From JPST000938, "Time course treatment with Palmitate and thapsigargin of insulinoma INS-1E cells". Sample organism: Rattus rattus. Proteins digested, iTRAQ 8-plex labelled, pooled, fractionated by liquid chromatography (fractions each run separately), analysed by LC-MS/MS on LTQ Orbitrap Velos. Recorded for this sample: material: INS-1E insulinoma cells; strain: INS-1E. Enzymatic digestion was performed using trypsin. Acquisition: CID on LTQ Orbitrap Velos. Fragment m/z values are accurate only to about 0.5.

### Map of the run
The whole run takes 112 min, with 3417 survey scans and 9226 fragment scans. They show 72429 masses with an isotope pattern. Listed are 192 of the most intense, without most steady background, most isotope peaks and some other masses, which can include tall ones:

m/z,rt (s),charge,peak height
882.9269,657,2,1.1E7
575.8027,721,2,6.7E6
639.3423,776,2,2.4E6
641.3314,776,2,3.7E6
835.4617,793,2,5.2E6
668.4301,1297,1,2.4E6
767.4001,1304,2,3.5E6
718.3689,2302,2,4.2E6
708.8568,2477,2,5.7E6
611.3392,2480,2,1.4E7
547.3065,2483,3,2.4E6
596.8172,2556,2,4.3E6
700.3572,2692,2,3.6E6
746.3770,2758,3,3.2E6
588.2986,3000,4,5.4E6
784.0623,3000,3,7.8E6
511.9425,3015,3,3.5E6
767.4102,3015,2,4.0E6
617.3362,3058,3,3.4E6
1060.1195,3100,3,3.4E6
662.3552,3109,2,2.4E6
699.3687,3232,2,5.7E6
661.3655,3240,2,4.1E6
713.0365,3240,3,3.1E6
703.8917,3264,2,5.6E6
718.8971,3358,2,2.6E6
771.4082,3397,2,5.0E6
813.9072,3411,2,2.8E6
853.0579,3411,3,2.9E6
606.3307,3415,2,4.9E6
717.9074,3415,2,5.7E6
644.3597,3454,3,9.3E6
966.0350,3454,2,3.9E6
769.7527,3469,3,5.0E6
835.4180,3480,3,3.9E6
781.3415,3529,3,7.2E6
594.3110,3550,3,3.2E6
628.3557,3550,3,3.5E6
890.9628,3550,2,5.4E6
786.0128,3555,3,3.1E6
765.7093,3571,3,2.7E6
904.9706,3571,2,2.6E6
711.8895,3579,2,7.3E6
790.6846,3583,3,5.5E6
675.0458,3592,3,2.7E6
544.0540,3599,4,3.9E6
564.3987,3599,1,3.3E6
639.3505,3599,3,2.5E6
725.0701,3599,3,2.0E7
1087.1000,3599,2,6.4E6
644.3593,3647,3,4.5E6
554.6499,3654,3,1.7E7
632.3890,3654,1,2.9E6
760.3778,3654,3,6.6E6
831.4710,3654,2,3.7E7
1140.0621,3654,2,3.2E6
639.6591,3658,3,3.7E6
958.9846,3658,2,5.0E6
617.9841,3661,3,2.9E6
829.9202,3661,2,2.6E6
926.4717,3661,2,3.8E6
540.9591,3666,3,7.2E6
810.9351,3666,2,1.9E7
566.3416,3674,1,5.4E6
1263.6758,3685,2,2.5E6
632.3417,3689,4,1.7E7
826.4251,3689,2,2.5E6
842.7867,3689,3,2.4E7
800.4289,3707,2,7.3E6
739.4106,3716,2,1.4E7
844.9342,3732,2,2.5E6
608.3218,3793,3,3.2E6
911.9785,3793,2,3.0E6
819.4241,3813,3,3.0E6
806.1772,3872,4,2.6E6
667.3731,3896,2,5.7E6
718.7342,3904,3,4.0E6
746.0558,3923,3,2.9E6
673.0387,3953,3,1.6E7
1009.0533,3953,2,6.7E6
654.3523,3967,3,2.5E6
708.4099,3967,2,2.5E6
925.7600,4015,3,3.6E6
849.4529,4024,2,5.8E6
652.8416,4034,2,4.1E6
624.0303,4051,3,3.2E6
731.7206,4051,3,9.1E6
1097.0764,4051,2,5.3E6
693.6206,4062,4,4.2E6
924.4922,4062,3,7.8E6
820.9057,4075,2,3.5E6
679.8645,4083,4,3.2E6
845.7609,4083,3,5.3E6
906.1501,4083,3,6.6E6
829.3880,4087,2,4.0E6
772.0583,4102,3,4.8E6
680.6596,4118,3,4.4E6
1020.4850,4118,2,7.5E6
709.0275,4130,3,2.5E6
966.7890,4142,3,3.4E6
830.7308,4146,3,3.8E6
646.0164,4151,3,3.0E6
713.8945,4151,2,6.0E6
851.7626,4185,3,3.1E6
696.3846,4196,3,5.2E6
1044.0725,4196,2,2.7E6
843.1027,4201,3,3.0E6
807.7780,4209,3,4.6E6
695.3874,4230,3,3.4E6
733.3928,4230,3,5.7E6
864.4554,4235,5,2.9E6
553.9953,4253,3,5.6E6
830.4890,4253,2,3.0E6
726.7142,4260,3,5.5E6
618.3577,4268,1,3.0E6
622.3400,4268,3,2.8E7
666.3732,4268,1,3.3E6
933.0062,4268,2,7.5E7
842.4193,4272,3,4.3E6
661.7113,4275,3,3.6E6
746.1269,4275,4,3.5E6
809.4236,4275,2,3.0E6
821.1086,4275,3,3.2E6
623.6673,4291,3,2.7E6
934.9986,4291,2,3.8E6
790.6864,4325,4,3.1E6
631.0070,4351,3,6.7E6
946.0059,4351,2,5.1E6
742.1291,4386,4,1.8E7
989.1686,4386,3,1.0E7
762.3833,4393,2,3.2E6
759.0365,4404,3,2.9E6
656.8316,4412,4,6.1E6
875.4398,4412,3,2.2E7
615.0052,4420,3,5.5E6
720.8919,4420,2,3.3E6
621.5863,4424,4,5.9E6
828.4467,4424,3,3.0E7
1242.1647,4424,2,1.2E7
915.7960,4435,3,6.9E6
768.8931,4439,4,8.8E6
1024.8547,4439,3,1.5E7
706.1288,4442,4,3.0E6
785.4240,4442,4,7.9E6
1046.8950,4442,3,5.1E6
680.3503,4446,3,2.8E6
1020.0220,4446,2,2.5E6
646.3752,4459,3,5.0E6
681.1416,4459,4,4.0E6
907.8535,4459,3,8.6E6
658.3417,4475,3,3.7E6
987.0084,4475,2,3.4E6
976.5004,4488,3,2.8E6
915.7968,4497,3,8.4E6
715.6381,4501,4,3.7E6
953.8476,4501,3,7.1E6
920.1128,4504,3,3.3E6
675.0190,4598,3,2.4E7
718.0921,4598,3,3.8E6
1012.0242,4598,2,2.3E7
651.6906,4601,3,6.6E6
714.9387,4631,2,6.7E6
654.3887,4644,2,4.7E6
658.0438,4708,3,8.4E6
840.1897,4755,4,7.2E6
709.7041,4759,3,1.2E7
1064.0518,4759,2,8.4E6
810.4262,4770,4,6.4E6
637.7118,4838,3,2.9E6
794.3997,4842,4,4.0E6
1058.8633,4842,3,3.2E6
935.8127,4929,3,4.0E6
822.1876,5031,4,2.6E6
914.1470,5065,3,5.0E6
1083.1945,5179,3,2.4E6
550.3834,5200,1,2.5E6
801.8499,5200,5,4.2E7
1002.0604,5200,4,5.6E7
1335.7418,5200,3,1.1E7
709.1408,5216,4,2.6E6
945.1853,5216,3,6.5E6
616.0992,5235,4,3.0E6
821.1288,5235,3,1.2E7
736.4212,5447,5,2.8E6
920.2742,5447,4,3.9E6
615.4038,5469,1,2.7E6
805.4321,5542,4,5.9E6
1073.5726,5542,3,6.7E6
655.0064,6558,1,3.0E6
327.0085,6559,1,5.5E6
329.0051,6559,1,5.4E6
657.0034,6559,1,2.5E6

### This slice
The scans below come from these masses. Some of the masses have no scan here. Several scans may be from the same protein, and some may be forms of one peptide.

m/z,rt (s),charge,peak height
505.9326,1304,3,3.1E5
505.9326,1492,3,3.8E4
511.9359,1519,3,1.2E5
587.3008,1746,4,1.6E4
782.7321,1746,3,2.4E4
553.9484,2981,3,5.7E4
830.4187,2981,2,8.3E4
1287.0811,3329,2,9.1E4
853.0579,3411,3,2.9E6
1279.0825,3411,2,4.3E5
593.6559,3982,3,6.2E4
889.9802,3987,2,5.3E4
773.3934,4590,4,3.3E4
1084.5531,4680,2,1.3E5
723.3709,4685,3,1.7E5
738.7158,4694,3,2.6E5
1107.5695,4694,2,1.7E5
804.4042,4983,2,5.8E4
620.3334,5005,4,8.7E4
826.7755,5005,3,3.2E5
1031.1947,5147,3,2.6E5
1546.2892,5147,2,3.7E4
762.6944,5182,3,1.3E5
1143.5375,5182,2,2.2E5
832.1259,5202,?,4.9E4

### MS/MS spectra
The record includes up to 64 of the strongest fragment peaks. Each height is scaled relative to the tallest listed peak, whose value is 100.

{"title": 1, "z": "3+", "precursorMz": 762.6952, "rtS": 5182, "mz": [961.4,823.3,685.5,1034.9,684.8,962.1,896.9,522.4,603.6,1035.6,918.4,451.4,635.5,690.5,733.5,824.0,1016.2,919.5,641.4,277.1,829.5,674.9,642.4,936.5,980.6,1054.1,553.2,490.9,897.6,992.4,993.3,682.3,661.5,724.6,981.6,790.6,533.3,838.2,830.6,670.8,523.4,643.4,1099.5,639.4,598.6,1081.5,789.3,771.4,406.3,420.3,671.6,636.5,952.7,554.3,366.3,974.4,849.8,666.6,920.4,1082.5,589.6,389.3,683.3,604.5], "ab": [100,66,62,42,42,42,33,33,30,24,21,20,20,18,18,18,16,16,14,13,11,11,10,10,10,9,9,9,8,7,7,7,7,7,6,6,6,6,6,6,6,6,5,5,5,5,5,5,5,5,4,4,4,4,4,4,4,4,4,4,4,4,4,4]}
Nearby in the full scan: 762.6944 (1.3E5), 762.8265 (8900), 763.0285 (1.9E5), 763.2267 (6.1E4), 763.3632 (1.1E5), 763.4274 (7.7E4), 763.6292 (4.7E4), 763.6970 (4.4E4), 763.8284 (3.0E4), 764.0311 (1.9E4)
Marked peaks:
y3: 366.3
b5²⁺: 490.9
b7²⁺: 603.6
b8²⁺: 684.8
a3: 690.5
y6: 771.4
b10²⁺: 823.3
b11²⁺: 896.9
y7: 918.4
y7 iso1: 919.5
b12²⁺: 961.4
b5: 980.6
b5 iso1: 981.6
b13²⁺: 1034.9
y8: 1081.5
y8 iso1: 1082.5
Match: [+304.2054]-IHYFDPQYFEFEFEA
ID confidence: confident, 99%
Source protein: Eukaryotic translation initiation factor 3 subunit I (Eif3i, B0BNA7, Rattus norvegicus)

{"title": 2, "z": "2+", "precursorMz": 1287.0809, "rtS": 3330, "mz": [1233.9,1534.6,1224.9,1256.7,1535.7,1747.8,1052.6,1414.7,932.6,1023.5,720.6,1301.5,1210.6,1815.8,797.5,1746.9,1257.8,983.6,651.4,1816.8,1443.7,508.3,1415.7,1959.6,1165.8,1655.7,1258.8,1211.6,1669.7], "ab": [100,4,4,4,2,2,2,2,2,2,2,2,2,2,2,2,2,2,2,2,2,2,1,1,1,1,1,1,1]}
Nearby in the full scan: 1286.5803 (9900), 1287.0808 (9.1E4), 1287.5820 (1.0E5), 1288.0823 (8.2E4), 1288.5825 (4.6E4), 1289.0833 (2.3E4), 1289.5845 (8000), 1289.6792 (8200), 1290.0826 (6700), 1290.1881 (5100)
Marked peaks:
y2: 508.3
b3: 651.4
y4: 797.5
y6: 983.6
y8: 1256.7
y8 iso1: 1257.8
y10: 1534.6
y10 iso1: 1535.7
Match: [+304.2054]-C[+57.0215]SVC[+57.0215]P[+15.9949]DYDLC[+57.0215]SVC[+57.0215]EGK[+304.2054]
ID confidence: doubtful, 35%
Not ruled out: something unlisted (leaning, 65%)
Source protein: Sequestosome-1 (Sqstm1, O08623, Rattus norvegicus), if the peptide is right

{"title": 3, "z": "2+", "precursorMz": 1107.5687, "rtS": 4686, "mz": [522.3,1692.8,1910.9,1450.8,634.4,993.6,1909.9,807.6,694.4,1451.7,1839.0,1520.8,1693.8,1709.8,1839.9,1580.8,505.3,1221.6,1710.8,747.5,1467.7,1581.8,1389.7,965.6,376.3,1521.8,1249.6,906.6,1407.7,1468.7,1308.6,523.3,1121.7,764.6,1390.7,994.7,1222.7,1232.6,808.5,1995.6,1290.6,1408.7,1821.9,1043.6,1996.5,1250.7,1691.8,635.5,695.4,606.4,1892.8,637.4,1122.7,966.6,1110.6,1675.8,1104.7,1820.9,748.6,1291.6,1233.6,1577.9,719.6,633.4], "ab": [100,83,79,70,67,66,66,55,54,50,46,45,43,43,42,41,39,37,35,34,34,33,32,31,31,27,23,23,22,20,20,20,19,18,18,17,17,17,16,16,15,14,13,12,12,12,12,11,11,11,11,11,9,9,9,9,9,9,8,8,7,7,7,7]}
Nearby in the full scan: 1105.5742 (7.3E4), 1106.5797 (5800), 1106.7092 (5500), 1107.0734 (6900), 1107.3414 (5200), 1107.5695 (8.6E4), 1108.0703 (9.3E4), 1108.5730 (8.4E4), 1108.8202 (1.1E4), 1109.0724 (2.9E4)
Marked peaks:
b1: 376.3
b2: 505.3
y4: 522.3
y4 iso1: 523.3
a3: 606.4
b3: 634.4
b3 iso1: 635.5
y5: 637.4
y6: 694.4
y6 iso1: 695.4
a4: 719.6
b4: 747.5
b4 iso1: 748.6
y7: 807.6
y7 iso1: 808.5
y8: 906.6
b5: 965.6
b5 iso1: 966.6
y9: 993.6
y9 iso1: 994.7
y10-NH3: 1104.7
y10: 1121.7
y10 iso1: 1122.7
b7: 1221.6
b7 iso1: 1222.7
y11-NH3: 1232.6
y11-NH3 iso1: 1233.6
y11: 1249.6
y11 iso1: 1250.7
b8-H2O: 1290.6
b8: 1308.6
b9-H2O: 1389.7
b9: 1407.7
b9 iso1: 1408.7
y12-NH3: 1450.8
y12-NH3 iso1: 1451.7
y12: 1467.7
y12 iso1: 1468.7
b10: 1520.8
b10 iso1: 1521.8
b11: 1577.9
y13: 1580.8
y13 iso1: 1581.8
b12-NH3: 1675.8
b12: 1692.8
b12 iso1: 1693.8
y14: 1709.8
y14 iso1: 1710.8
y15-H2O: 1820.9
y15-NH3: 1821.9
y15: 1839.0
y15 iso1: 1839.9
Match: [+304.2054]-AEEIW[+31.9898]QQSVIGDYLAR
ID confidence: fairly confident, 90%
Source protein: Nucleolar transcription factor 1 (Ubtf, P25977, Rattus norvegicus)

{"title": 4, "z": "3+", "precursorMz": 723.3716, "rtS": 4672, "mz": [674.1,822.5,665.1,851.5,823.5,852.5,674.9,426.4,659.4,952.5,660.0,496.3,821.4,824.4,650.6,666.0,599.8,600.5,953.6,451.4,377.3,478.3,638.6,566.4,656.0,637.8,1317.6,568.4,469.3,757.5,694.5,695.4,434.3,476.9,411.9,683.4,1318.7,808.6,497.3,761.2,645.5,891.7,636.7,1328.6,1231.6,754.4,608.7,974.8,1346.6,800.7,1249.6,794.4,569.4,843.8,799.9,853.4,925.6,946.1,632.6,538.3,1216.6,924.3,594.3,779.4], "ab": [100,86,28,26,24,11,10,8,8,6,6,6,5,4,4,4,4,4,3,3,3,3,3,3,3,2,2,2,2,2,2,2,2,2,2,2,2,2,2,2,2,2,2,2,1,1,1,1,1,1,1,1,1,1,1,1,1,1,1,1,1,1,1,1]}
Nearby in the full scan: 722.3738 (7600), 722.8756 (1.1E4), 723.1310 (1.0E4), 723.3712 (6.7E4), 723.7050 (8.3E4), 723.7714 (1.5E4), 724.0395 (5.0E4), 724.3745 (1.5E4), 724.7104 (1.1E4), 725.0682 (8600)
Marked peaks:
y7²⁺: 426.4
b1: 434.3
y3: 469.3
y8²⁺: 476.9
a2: 566.4
y4: 568.4
b9²⁺: 659.4
y12-H2O²⁺: 665.1
y12²⁺: 674.1
b4: 822.5
b4 iso1: 823.5
y7: 851.5
y7 iso1: 852.5
y8: 952.5
y8 iso1: 953.6
b9: 1317.6
b9 iso1: 1318.7
Match: [+304.2054]-EC[+57.0215]EVPPSLTPADVFFR
ID confidence: confident, 99%
Source protein: Nuclear pore complex protein Nup133 (Nup133, D3Z8B2, Rattus norvegicus)

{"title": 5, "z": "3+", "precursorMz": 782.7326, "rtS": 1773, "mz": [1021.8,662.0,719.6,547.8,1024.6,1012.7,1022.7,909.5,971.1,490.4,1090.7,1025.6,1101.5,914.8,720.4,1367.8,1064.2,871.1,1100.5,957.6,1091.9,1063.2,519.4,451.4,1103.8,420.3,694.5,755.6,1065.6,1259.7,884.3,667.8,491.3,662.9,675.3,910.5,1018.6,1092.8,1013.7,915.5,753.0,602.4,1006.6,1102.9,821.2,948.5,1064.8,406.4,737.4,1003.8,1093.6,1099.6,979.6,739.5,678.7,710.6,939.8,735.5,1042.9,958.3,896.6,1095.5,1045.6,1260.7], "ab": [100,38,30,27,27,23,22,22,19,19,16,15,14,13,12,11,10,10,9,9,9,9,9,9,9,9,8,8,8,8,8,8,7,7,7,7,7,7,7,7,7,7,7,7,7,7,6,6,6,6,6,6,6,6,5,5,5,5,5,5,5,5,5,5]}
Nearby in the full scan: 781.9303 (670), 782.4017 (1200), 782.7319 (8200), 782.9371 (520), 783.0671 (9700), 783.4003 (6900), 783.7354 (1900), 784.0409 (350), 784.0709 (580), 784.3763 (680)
Marked peaks:
b1: 406.4
y1: 451.4
y5²⁺: 490.4
b2: 519.4
y6²⁺ or y11³⁺: 547.8
y8²⁺: 662.0
y3: 694.5
y9²⁺: 719.6
y12²⁺: 871.1
b6: 909.5
b6 iso1: 910.5
y13²⁺: 914.8
b14²⁺: 948.5
y14²⁺: 971.1
y5: 979.6
b7-H2O: 1006.6
b7: 1024.6
b7 iso1: 1025.6
b10: 1367.8
Match: [+304.2054]-TLSTSDDVEDRENEK[+304.2054]
ID confidence: confident, 99%
Source protein: Exocyst complex component 4 (Exoc4, Q62824, Rattus norvegicus)

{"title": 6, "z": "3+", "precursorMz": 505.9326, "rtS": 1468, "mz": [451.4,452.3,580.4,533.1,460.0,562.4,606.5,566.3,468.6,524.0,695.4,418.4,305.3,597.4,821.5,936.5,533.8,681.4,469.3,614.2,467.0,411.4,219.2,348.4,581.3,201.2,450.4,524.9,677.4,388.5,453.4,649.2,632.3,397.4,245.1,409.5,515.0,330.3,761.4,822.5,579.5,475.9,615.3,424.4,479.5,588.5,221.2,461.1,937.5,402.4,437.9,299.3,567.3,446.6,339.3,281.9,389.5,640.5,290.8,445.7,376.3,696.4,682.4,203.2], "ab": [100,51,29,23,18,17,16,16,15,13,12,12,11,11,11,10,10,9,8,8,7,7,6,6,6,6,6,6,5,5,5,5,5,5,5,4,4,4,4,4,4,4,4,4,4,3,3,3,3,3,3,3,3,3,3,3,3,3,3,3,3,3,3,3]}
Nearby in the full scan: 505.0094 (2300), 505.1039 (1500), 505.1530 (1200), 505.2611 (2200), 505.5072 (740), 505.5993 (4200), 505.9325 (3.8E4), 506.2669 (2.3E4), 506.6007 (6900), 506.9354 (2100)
Marked peaks:
y5²⁺: 418.4
a1: 424.4
y1: 451.4
b6-H2O²⁺: 460.0
b6²⁺: 468.6
y6²⁺: 475.9
y7²⁺: 533.1
y2-H2O: 562.4
b2: 566.3
b2 iso1: 567.3
y2: 580.4
y2 iso1: 581.3
y3-H2O: 677.4
b3: 681.4
b3 iso1: 682.4
y3: 695.4
y3 iso1: 696.4
b5: 821.5
b5 iso1: 822.5
b6: 936.5
b6 iso1: 937.5
Match: [+304.2054]-FNDGT[-18.0106]DEK[+304.2054]
ID confidence: leaning, 80%
Not ruled out: [+304.2054]-FNDGTD[-18.0106]EK[+304.2054] (doubtful, 5%); something unlisted (doubtful, 15%)
The doubt is over which residue is modified.
Source protein: ATP synthase F(1) complex subunit alpha, mitochondrial (Atp5f1a, P15999, Rattus norvegicus)

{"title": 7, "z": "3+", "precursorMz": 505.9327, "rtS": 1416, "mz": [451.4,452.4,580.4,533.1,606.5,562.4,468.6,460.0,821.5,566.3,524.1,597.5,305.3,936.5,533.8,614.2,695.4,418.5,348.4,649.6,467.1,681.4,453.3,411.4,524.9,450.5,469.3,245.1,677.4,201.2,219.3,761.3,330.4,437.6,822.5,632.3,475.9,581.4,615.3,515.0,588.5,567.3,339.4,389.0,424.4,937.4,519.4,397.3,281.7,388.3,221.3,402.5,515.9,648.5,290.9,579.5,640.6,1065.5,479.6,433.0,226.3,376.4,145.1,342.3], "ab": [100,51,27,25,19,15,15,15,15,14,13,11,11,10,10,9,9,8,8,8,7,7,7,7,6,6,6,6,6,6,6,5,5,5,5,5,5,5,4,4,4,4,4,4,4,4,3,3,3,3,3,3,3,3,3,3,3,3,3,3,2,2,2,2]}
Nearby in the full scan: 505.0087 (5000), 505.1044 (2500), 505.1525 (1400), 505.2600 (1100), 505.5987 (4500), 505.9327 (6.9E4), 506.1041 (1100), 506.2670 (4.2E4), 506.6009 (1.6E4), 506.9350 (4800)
Marked peaks:
y1²⁺: 226.3
b5²⁺: 411.4
y5²⁺: 418.5
a1: 424.4
y1: 451.4
b6-H2O²⁺: 460.0
b6²⁺: 468.6
y6²⁺: 475.9
y7²⁺: 533.1
y2-H2O: 562.4
b2: 566.3
b2 iso1: 567.3
y2: 580.4
y2 iso1: 581.4
y3-H2O: 677.4
b3: 681.4
y3: 695.4
b5: 821.5
b5 iso1: 822.5
b6: 936.5
b6 iso1: 937.4
b7: 1065.5
Match: [+304.2054]-FNDGT[-18.0106]DEK[+304.2054]
ID confidence: leaning, 80%
Not ruled out: something unlisted (doubtful, 20%)
Source protein: ATP synthase F(1) complex subunit alpha, mitochondrial (Atp5f1a, P15999, Rattus norvegicus), if the peptide is right

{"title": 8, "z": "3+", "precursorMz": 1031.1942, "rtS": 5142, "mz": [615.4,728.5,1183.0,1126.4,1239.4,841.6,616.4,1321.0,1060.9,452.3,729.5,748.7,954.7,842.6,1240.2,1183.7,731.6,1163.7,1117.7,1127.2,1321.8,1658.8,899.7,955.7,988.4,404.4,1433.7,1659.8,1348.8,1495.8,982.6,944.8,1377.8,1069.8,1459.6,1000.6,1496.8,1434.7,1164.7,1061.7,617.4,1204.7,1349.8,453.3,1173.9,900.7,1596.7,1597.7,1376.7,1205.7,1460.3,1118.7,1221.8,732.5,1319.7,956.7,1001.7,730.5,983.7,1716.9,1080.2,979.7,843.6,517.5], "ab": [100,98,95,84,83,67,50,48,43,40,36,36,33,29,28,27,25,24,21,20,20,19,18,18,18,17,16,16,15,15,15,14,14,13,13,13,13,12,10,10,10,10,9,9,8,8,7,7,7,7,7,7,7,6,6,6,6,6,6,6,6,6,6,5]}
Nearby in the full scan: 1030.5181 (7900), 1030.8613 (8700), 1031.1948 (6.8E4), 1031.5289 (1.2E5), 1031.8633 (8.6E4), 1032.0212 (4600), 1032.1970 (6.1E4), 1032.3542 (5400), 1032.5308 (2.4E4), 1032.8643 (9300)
Marked peaks:
b1: 404.4
y3: 452.3
y3 iso1: 453.3
b2: 517.5
y4: 615.4
y5: 728.5
y5 iso1: 729.5
b4: 731.6
b4 iso1: 732.5
b11²⁺: 748.7
y6: 841.6
y6 iso1: 842.6
b6: 899.7
b6 iso1: 900.7
b15²⁺: 944.8
y7: 954.7
y7 iso1: 955.7
b7-H2O: 982.6
b7-H2O iso1: 983.7
b16²⁺: 988.4
b7: 1000.6
b7 iso1: 1001.7
b17-H2O²⁺: 1060.9
b17²⁺: 1069.8
y8: 1117.7
y8 iso1: 1118.7
b18²⁺: 1126.4
b8: 1163.7
b8 iso1: 1164.7
b19²⁺: 1183.0
y9: 1204.7
y9 iso1: 1205.7
b20²⁺: 1239.4
y10: 1319.7
b21²⁺: 1321.0
b10: 1348.8
b10 iso1: 1349.8
y11: 1376.7
b22²⁺: 1377.8
y12: 1433.7
y12 iso1: 1434.7
b23²⁺: 1459.6
b11: 1495.8
b11 iso1: 1496.8
y13: 1596.7
y13 iso1: 1597.7
b12: 1658.8
b12 iso1: 1659.8
Match: [+304.2054]-VLVDPATYGQFYGGDSYIILYNYR
ID confidence: confident, 99%
Source protein: Gelsolin (Gsn, Q68FP1, Rattus norvegicus)

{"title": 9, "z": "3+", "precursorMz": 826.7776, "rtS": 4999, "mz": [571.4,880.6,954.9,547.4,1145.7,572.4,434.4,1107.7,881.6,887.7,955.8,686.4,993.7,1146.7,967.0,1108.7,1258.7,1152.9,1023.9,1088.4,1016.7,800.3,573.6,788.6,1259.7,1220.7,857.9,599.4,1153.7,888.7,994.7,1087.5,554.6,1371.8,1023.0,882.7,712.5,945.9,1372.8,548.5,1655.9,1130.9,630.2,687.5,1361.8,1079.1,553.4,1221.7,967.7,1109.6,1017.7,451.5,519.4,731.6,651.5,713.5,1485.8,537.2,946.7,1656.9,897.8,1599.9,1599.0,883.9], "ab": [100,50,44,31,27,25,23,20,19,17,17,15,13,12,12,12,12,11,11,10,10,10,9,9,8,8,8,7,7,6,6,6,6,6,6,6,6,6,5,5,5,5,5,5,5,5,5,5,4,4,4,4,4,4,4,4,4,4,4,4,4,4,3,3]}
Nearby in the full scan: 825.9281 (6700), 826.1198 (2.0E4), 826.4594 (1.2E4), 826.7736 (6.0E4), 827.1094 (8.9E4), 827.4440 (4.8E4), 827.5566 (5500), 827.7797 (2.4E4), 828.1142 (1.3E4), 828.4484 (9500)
Marked peaks:
b1: 434.4
a2: 519.4
b2: 547.4
b2 iso1: 548.5
y5-H2O: 553.4
y10²⁺: 554.6
y5: 571.4
y5 iso1: 572.4
y6: 686.4
y6 iso1: 687.5
b4: 731.6
b5: 788.6
b12²⁺: 800.3
y8: 880.6
y8 iso1: 881.6
b6: 887.7
b6 iso1: 888.7
b15²⁺: 954.9
y18²⁺: 967.0
y9: 993.7
y9 iso1: 994.7
b7: 1016.7
b7 iso1: 1017.7
y10: 1107.7
y10 iso1: 1108.7
b8: 1145.7
b8 iso1: 1146.7
b19²⁺: 1152.9
y11: 1220.7
y11 iso1: 1221.7
b9: 1258.7
b9 iso1: 1259.7
b10: 1371.8
b10 iso1: 1372.8
b11: 1485.8
b12: 1599.0
b12 iso1: 1599.9
b13: 1655.9
b13 iso1: 1656.9
Match: [+304.2054]-ELPSGVEELLNLGHDPLADR
ID confidence: confident, 99%
Source protein: Major vault protein (Mvp, Q62667, Rattus norvegicus)

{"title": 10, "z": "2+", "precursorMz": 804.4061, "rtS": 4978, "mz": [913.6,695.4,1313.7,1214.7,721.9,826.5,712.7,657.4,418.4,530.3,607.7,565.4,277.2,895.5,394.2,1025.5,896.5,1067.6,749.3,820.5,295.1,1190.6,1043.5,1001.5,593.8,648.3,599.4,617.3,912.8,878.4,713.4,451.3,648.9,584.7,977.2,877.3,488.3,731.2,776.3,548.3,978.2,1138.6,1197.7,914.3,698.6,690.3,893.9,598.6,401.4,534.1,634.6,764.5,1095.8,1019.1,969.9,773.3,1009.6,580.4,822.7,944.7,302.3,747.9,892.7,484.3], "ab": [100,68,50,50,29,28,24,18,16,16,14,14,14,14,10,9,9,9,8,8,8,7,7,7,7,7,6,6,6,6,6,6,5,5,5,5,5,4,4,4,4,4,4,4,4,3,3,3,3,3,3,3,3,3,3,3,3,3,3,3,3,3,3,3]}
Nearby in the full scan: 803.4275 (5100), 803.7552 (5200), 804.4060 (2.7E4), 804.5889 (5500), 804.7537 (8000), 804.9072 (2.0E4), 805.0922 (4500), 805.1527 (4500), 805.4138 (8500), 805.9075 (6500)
Marked peaks:
y2-H2O: 277.2
y2: 295.1
y3: 394.2
b1: 418.4
b2: 565.4
y5-H2O: 580.4
y6: 695.4
y7-H2O: 764.5
b4: 826.5
y8-H2O: 878.4
b5-H2O: 895.5
b5: 913.6
y9-H2O: 1025.5
y9: 1043.5
b7: 1067.6
y10: 1190.6
b8-NH3: 1197.7
b8: 1214.7
b9: 1313.7
Match: [+304.2054]-LM[+15.9949]FNSPGFVEF
ID confidence: confident, 99%
Source protein: 26S proteasome non-ATPase regulatory subunit 5 (Psmd5, G3V8G2, Rattus norvegicus)

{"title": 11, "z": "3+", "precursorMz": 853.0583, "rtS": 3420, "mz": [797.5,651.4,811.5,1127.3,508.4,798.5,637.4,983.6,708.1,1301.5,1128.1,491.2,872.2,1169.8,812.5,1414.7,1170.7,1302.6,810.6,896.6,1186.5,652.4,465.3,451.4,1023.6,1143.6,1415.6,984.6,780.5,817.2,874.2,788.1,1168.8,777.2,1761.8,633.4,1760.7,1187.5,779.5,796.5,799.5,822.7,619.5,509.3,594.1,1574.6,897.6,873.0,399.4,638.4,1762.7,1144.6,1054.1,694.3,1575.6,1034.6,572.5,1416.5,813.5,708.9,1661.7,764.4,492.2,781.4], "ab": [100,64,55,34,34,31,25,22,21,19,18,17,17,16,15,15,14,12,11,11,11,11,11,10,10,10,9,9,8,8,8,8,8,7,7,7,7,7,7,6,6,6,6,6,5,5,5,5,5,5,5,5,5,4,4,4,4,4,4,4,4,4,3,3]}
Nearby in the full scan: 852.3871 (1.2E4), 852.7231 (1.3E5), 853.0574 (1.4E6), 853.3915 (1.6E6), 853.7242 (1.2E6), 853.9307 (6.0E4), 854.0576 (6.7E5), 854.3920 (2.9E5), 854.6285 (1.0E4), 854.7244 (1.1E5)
Marked peaks:
y4²⁺: 399.4
y1: 451.4
b1: 465.3
y2: 508.4
y2 iso1: 509.3
y7²⁺: 572.5
y3-H2O: 619.5
b3-H2O: 633.4
y3: 637.4
y3 iso1: 638.4
b3 or b8²⁺: 651.4
b9²⁺: 708.1
y4-NH3: 780.5
y4-NH3 iso1: 781.4
b10²⁺: 788.1
y4: 797.5
y4 iso1: 798.5
b4: 811.5
b4 iso1: 812.5
b12-H2O²⁺: 872.2
y12²⁺: 874.2
y5: 896.6
y5 iso1: 897.6
y6: 983.6
y6 iso1: 984.6
b6: 1023.6
b15²⁺: 1054.1
y7: 1143.6
y7 iso1: 1144.6
b7: 1186.5
b7 iso1: 1187.5
b8: 1301.5
b8 iso1: 1302.6
b9: 1414.7
b9 iso1: 1415.6
b10: 1574.6
b10 iso1: 1575.6
b11: 1661.7
b12: 1760.7
b12 iso1: 1761.8
Match: [+304.2054]-C[+57.0215]SVC[+57.0215]PDYDLC[+57.0215]SVC[+57.0215]EGK[+304.2054]
ID confidence: confident, 99%
Source protein: Sequestosome-1 (Sqstm1, O08623, Rattus norvegicus)

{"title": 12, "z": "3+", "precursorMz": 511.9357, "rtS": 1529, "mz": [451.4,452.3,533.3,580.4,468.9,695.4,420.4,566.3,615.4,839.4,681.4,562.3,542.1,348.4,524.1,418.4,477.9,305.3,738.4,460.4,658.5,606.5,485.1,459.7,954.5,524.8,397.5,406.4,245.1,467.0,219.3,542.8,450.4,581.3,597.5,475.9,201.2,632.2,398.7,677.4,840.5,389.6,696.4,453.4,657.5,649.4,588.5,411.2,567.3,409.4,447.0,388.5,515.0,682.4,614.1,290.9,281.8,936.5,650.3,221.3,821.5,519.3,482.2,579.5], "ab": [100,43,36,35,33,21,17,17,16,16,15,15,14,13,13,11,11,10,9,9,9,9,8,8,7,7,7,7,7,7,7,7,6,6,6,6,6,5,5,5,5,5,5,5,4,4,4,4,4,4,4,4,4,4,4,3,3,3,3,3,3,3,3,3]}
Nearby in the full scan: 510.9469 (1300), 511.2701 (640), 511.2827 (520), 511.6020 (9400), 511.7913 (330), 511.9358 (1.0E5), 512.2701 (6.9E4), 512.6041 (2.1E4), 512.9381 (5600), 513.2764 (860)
Marked peaks:
y3²⁺: 348.4
y4²⁺: 398.7
y5-H2O²⁺: 418.4
b5²⁺: 420.4
y1: 451.4
b6-H2O²⁺: 468.9
b6²⁺: 477.9
y6²⁺: 485.1
y7²⁺ or b7²⁺: 542.1
y2-H2O: 562.3
b2: 566.3
b2 iso1: 567.3
y2: 580.4
y2 iso1: 581.3
b3: 681.4
b3 iso1: 682.4
y3: 695.4
y3 iso1: 696.4
b4: 738.4
b5: 839.4
b5 iso1: 840.5
b6: 954.5
Match: [+304.2054]-FNDGTDEK[+304.2054]
ID confidence: confident, 99%
Source protein: ATP synthase F(1) complex subunit alpha, mitochondrial (Atp5f1a, P15999, Rattus norvegicus)

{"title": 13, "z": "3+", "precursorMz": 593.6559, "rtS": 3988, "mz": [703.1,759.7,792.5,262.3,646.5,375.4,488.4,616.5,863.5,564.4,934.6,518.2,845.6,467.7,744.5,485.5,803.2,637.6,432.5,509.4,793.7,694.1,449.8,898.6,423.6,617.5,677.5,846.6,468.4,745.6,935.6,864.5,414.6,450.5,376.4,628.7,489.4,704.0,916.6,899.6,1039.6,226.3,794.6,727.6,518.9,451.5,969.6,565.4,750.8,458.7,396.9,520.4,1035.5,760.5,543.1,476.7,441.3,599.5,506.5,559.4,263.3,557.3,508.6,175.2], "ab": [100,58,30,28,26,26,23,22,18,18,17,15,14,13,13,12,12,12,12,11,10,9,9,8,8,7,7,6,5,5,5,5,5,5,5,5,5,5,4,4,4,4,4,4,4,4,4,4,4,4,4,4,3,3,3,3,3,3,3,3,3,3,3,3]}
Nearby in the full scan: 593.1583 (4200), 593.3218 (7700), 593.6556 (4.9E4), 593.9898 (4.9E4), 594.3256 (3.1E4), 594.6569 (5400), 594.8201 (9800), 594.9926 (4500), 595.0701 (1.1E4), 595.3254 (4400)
Marked peaks:
y1: 175.2
y2: 262.3
y3: 375.4
y3 iso1: 376.4
b6²⁺: 432.5
b7²⁺: 467.7
y9-H2O²⁺: 485.5
y4: 488.4
y4 iso1: 489.4
b8-H2O²⁺: 509.4
b8²⁺: 518.2
b3: 564.4
b3 iso1: 565.4
y5: 616.5
y5 iso1: 617.5
b10-H2O²⁺: 637.6
b10²⁺: 646.5
b4: 677.5
b11-H2O²⁺: 694.1
b11²⁺: 703.1
y6: 744.5
y6 iso1: 745.6
b12²⁺: 759.7
b5: 792.5
b5 iso1: 793.7
b13²⁺: 803.2
y7: 845.6
y7 iso1: 846.6
b6: 863.5
b6 iso1: 864.5
y8-H2O: 898.6
y8: 916.6
b7: 934.6
b7 iso1: 935.6
y9-H2O: 969.6
b8: 1035.5
Match: [+304.2054]-GSDLDAATQQLLSR
ID confidence: confident, 99%
Source protein: ATP synthase F(1) complex subunit alpha, mitochondrial (Atp5f1a, P15999, Rattus norvegicus)

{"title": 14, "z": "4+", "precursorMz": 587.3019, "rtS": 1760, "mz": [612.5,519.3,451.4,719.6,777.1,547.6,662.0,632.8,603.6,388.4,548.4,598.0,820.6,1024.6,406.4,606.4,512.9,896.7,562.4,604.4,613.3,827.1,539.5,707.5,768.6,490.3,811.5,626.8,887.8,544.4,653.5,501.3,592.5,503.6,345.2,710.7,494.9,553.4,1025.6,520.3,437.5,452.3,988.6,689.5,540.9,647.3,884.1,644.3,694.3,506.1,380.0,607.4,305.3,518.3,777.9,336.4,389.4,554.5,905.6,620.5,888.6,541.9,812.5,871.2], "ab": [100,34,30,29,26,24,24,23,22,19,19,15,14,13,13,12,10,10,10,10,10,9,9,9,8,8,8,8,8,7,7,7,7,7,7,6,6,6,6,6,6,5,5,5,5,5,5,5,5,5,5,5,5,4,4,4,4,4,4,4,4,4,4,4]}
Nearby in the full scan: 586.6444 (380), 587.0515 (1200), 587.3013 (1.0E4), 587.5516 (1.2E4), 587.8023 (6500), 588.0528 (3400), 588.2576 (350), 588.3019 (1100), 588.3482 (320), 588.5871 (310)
Same neutral mass as scan 5, in a different charge state and at about the same time. Shared peaks include that scan's b1, b2, b7, y1, y5²⁺, y8²⁺ and y9²⁺.
Marked peaks:
b1: 406.4
y1: 451.4
y1 iso1: 452.3
y5²⁺: 490.3
b7²⁺: 512.9
b2: 519.3
b2 iso1: 520.3
b8²⁺ or y2-H2O: 562.4
b3: 606.4
b3 iso1: 607.4
y7²⁺: 612.5
b9²⁺: 626.8
y8²⁺: 662.0
b4-H2O: 689.5
b4: 707.5
y9²⁺: 719.6
y10²⁺: 777.1
y11²⁺: 820.6
b12²⁺: 827.1
b13²⁺: 884.1
b7: 1024.6
b7 iso1: 1025.6
Match: [+304.2054]-TLSTSDDVEDRENEK[+304.2054]
ID confidence: confident, 99%
Source protein: Exocyst complex component 4 (Exoc4, Q62824, Rattus norvegicus)

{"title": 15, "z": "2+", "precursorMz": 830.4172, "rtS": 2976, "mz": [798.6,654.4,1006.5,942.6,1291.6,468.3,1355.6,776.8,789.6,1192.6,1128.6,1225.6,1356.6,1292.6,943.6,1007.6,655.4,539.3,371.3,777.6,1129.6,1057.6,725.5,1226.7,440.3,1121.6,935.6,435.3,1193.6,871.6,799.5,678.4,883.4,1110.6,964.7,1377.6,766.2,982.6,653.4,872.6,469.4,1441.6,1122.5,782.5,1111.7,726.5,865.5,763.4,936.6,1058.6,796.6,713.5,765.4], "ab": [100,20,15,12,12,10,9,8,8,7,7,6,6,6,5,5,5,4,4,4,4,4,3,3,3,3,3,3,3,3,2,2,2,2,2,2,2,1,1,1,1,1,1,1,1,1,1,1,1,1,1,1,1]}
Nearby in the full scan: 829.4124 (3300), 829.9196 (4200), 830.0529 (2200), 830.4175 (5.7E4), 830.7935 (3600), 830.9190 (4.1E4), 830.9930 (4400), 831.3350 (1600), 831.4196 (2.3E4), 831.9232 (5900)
Marked peaks:
y3: 435.3
a1: 440.3
b1: 468.3
b1 iso1: 469.4
b2: 539.3
b3: 654.4
b3 iso1: 655.4
y5: 678.4
b4: 725.5
b4 iso1: 726.5
b6-H2O: 865.5
y8: 935.6
y8 iso1: 936.6
b7: 982.6
y9: 1006.5
y9 iso1: 1007.6
b8: 1110.6
b8 iso1: 1111.7
y10: 1121.6
y10 iso1: 1122.5
y11: 1192.6
y11 iso1: 1193.6
b9: 1225.6
b9 iso1: 1226.7
b10-NH3: 1355.6
b10-NH3 iso1: 1356.6
Match: [+304.2054]-YADAGTVQDM[+15.9949]LR
ID confidence: confident, 99%
Source protein: Conserved oligomeric Golgi complex subunit 1 (Cog1, A0A8I6AFV4, Rattus norvegicus)

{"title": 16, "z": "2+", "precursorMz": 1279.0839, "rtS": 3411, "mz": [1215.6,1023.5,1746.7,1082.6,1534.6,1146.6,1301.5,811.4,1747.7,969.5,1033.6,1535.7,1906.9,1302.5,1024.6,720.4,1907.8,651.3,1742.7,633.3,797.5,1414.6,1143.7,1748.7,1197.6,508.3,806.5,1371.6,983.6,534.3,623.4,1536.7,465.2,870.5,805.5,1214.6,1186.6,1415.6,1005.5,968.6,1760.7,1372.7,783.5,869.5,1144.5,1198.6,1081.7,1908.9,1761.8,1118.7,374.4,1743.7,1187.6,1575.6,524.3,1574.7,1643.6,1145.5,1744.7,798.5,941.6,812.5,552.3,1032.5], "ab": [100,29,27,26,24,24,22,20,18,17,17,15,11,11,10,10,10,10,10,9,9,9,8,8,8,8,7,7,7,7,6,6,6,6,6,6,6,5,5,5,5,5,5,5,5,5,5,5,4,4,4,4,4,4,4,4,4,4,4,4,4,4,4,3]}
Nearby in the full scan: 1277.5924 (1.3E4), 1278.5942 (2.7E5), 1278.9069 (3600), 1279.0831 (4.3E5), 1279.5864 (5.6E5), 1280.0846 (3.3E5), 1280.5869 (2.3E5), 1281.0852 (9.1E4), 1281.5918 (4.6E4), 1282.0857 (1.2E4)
The same neutral mass as scan 11, at another charge and at about the same time. Shared peaks include scan 11's b8, b9, b10, b12, y2, y4, y6 and y7.
Marked peaks:
b1: 465.2
y2: 508.3
a2: 524.3
b2-H2O: 534.3
b2: 552.3
a3: 623.4
b3-H2O: 633.3
b3: 651.3
a4: 783.5
y4: 797.5
y4 iso1: 798.5
b4: 811.4
b4 iso1: 812.5
y6: 983.6
b6-H2O: 1005.5
b6: 1023.5
b6 iso1: 1024.6
y7: 1143.7
b7: 1186.6
b7 iso1: 1187.6
b8: 1301.5
b8 iso1: 1302.5
y9: 1371.6
y9 iso1: 1372.7
b9: 1414.6
b9 iso1: 1415.6
y10: 1534.6
y10 iso1: 1535.7
b10: 1574.7
b10 iso1: 1575.6
b11-H2O: 1643.6
b12-H2O: 1742.7
b12-H2O iso1: 1743.7
y12: 1746.7
y12 iso1: 1747.7
b12: 1760.7
b12 iso1: 1761.8
y13: 1906.9
y13 iso1: 1907.8
Match: [+304.2054]-C[+57.0215]SVC[+57.0215]PDYDLC[+57.0215]SVC[+57.0215]EGK[+304.2054]
ID confidence: confident, 99%
Source protein: Sequestosome-1 (Sqstm1, O08623, Rattus norvegicus)

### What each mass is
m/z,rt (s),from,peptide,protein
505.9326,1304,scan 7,[+304.2054]-FNDGT[-18.0106]DEK[+304.2054] (uncertain),"Atp5f1a, if the peptide is right"
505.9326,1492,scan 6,[+304.2054]-FNDGT[-18.0106]DEK[+304.2054] (site uncertain),Atp5f1a
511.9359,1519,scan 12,[+304.2054]-FNDGTDEK[+304.2054],Atp5f1a
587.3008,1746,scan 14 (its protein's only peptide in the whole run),[+304.2054]-TLSTSDDVEDRENEK[+304.2054],Exoc4 (rests on one peptide)
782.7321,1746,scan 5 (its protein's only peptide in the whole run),[+304.2054]-TLSTSDDVEDRENEK[+304.2054],Exoc4 (rests on one peptide)
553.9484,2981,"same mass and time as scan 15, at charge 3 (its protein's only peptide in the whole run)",[+304.2054]-YADAGTVQDM[+15.9949]LR,Cog1 (rests on one peptide)
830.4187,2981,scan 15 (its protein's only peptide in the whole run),[+304.2054]-YADAGTVQDM[+15.9949]LR,Cog1 (rests on one peptide)
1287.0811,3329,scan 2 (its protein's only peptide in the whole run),[+304.2054]-C[+57.0215]SVC[+57.0215]P[+15.9949]DYDLC[+57.0215]SVC[+57.0215]EGK[+304.2054] (only a guess),"Sqstm1, if the peptide is right (rests on one peptide)"
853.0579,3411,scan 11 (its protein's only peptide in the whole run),[+304.2054]-C[+57.0215]SVC[+57.0215]PDYDLC[+57.0215]SVC[+57.0215]EGK[+304.2054],Sqstm1 (rests on one peptide)
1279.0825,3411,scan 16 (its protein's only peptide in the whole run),[+304.2054]-C[+57.0215]SVC[+57.0215]PDYDLC[+57.0215]SVC[+57.0215]EGK[+304.2054],Sqstm1 (rests on one peptide)
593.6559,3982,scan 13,[+304.2054]-GSDLDAATQQLLSR,Atp5f1a
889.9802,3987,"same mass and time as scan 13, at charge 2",[+304.2054]-GSDLDAATQQLLSR,Atp5f1a
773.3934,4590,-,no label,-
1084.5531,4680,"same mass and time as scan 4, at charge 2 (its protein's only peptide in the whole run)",[+304.2054]-EC[+57.0215]EVPPSLTPADVFFR,Nup133 (rests on one peptide)
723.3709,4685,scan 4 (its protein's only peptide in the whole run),[+304.2054]-EC[+57.0215]EVPPSLTPADVFFR,Nup133 (rests on one peptide)
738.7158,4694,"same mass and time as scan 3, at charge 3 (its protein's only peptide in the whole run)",[+304.2054]-AEEIW[+31.9898]QQSVIGDYLAR,Ubtf (rests on one peptide)
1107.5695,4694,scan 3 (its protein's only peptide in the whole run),[+304.2054]-AEEIW[+31.9898]QQSVIGDYLAR,Ubtf (rests on one peptide)
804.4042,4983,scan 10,[+304.2054]-LM[+15.9949]FNSPGFVEF,Psmd5
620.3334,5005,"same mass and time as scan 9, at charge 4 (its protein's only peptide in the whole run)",[+304.2054]-ELPSGVEELLNLGHDPLADR,Mvp (rests on one peptide)
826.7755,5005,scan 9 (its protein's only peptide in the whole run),[+304.2054]-ELPSGVEELLNLGHDPLADR,Mvp (rests on one peptide)
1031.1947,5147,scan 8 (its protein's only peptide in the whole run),[+304.2054]-VLVDPATYGQFYGGDSYIILYNYR,Gsn (rests on one peptide)
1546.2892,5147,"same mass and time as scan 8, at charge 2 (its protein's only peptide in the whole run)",[+304.2054]-VLVDPATYGQFYGGDSYIILYNYR,Gsn (rests on one peptide)
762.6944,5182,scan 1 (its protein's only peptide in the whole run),[+304.2054]-IHYFDPQYFEFEFEA,Eif3i (rests on one peptide)
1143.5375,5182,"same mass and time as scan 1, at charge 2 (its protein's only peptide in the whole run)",[+304.2054]-IHYFDPQYFEFEFEA,Eif3i (rests on one peptide)
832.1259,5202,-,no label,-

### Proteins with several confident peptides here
- Scans 6, 12 and 13: 2 peptides of ATP synthase F(1) complex subunit alpha, mitochondrial (Atp5f1a, P15999, Rattus norvegicus). These scans cover residues 232-239 and 450-463 of its 553 residues. Scan 7 may belong here too.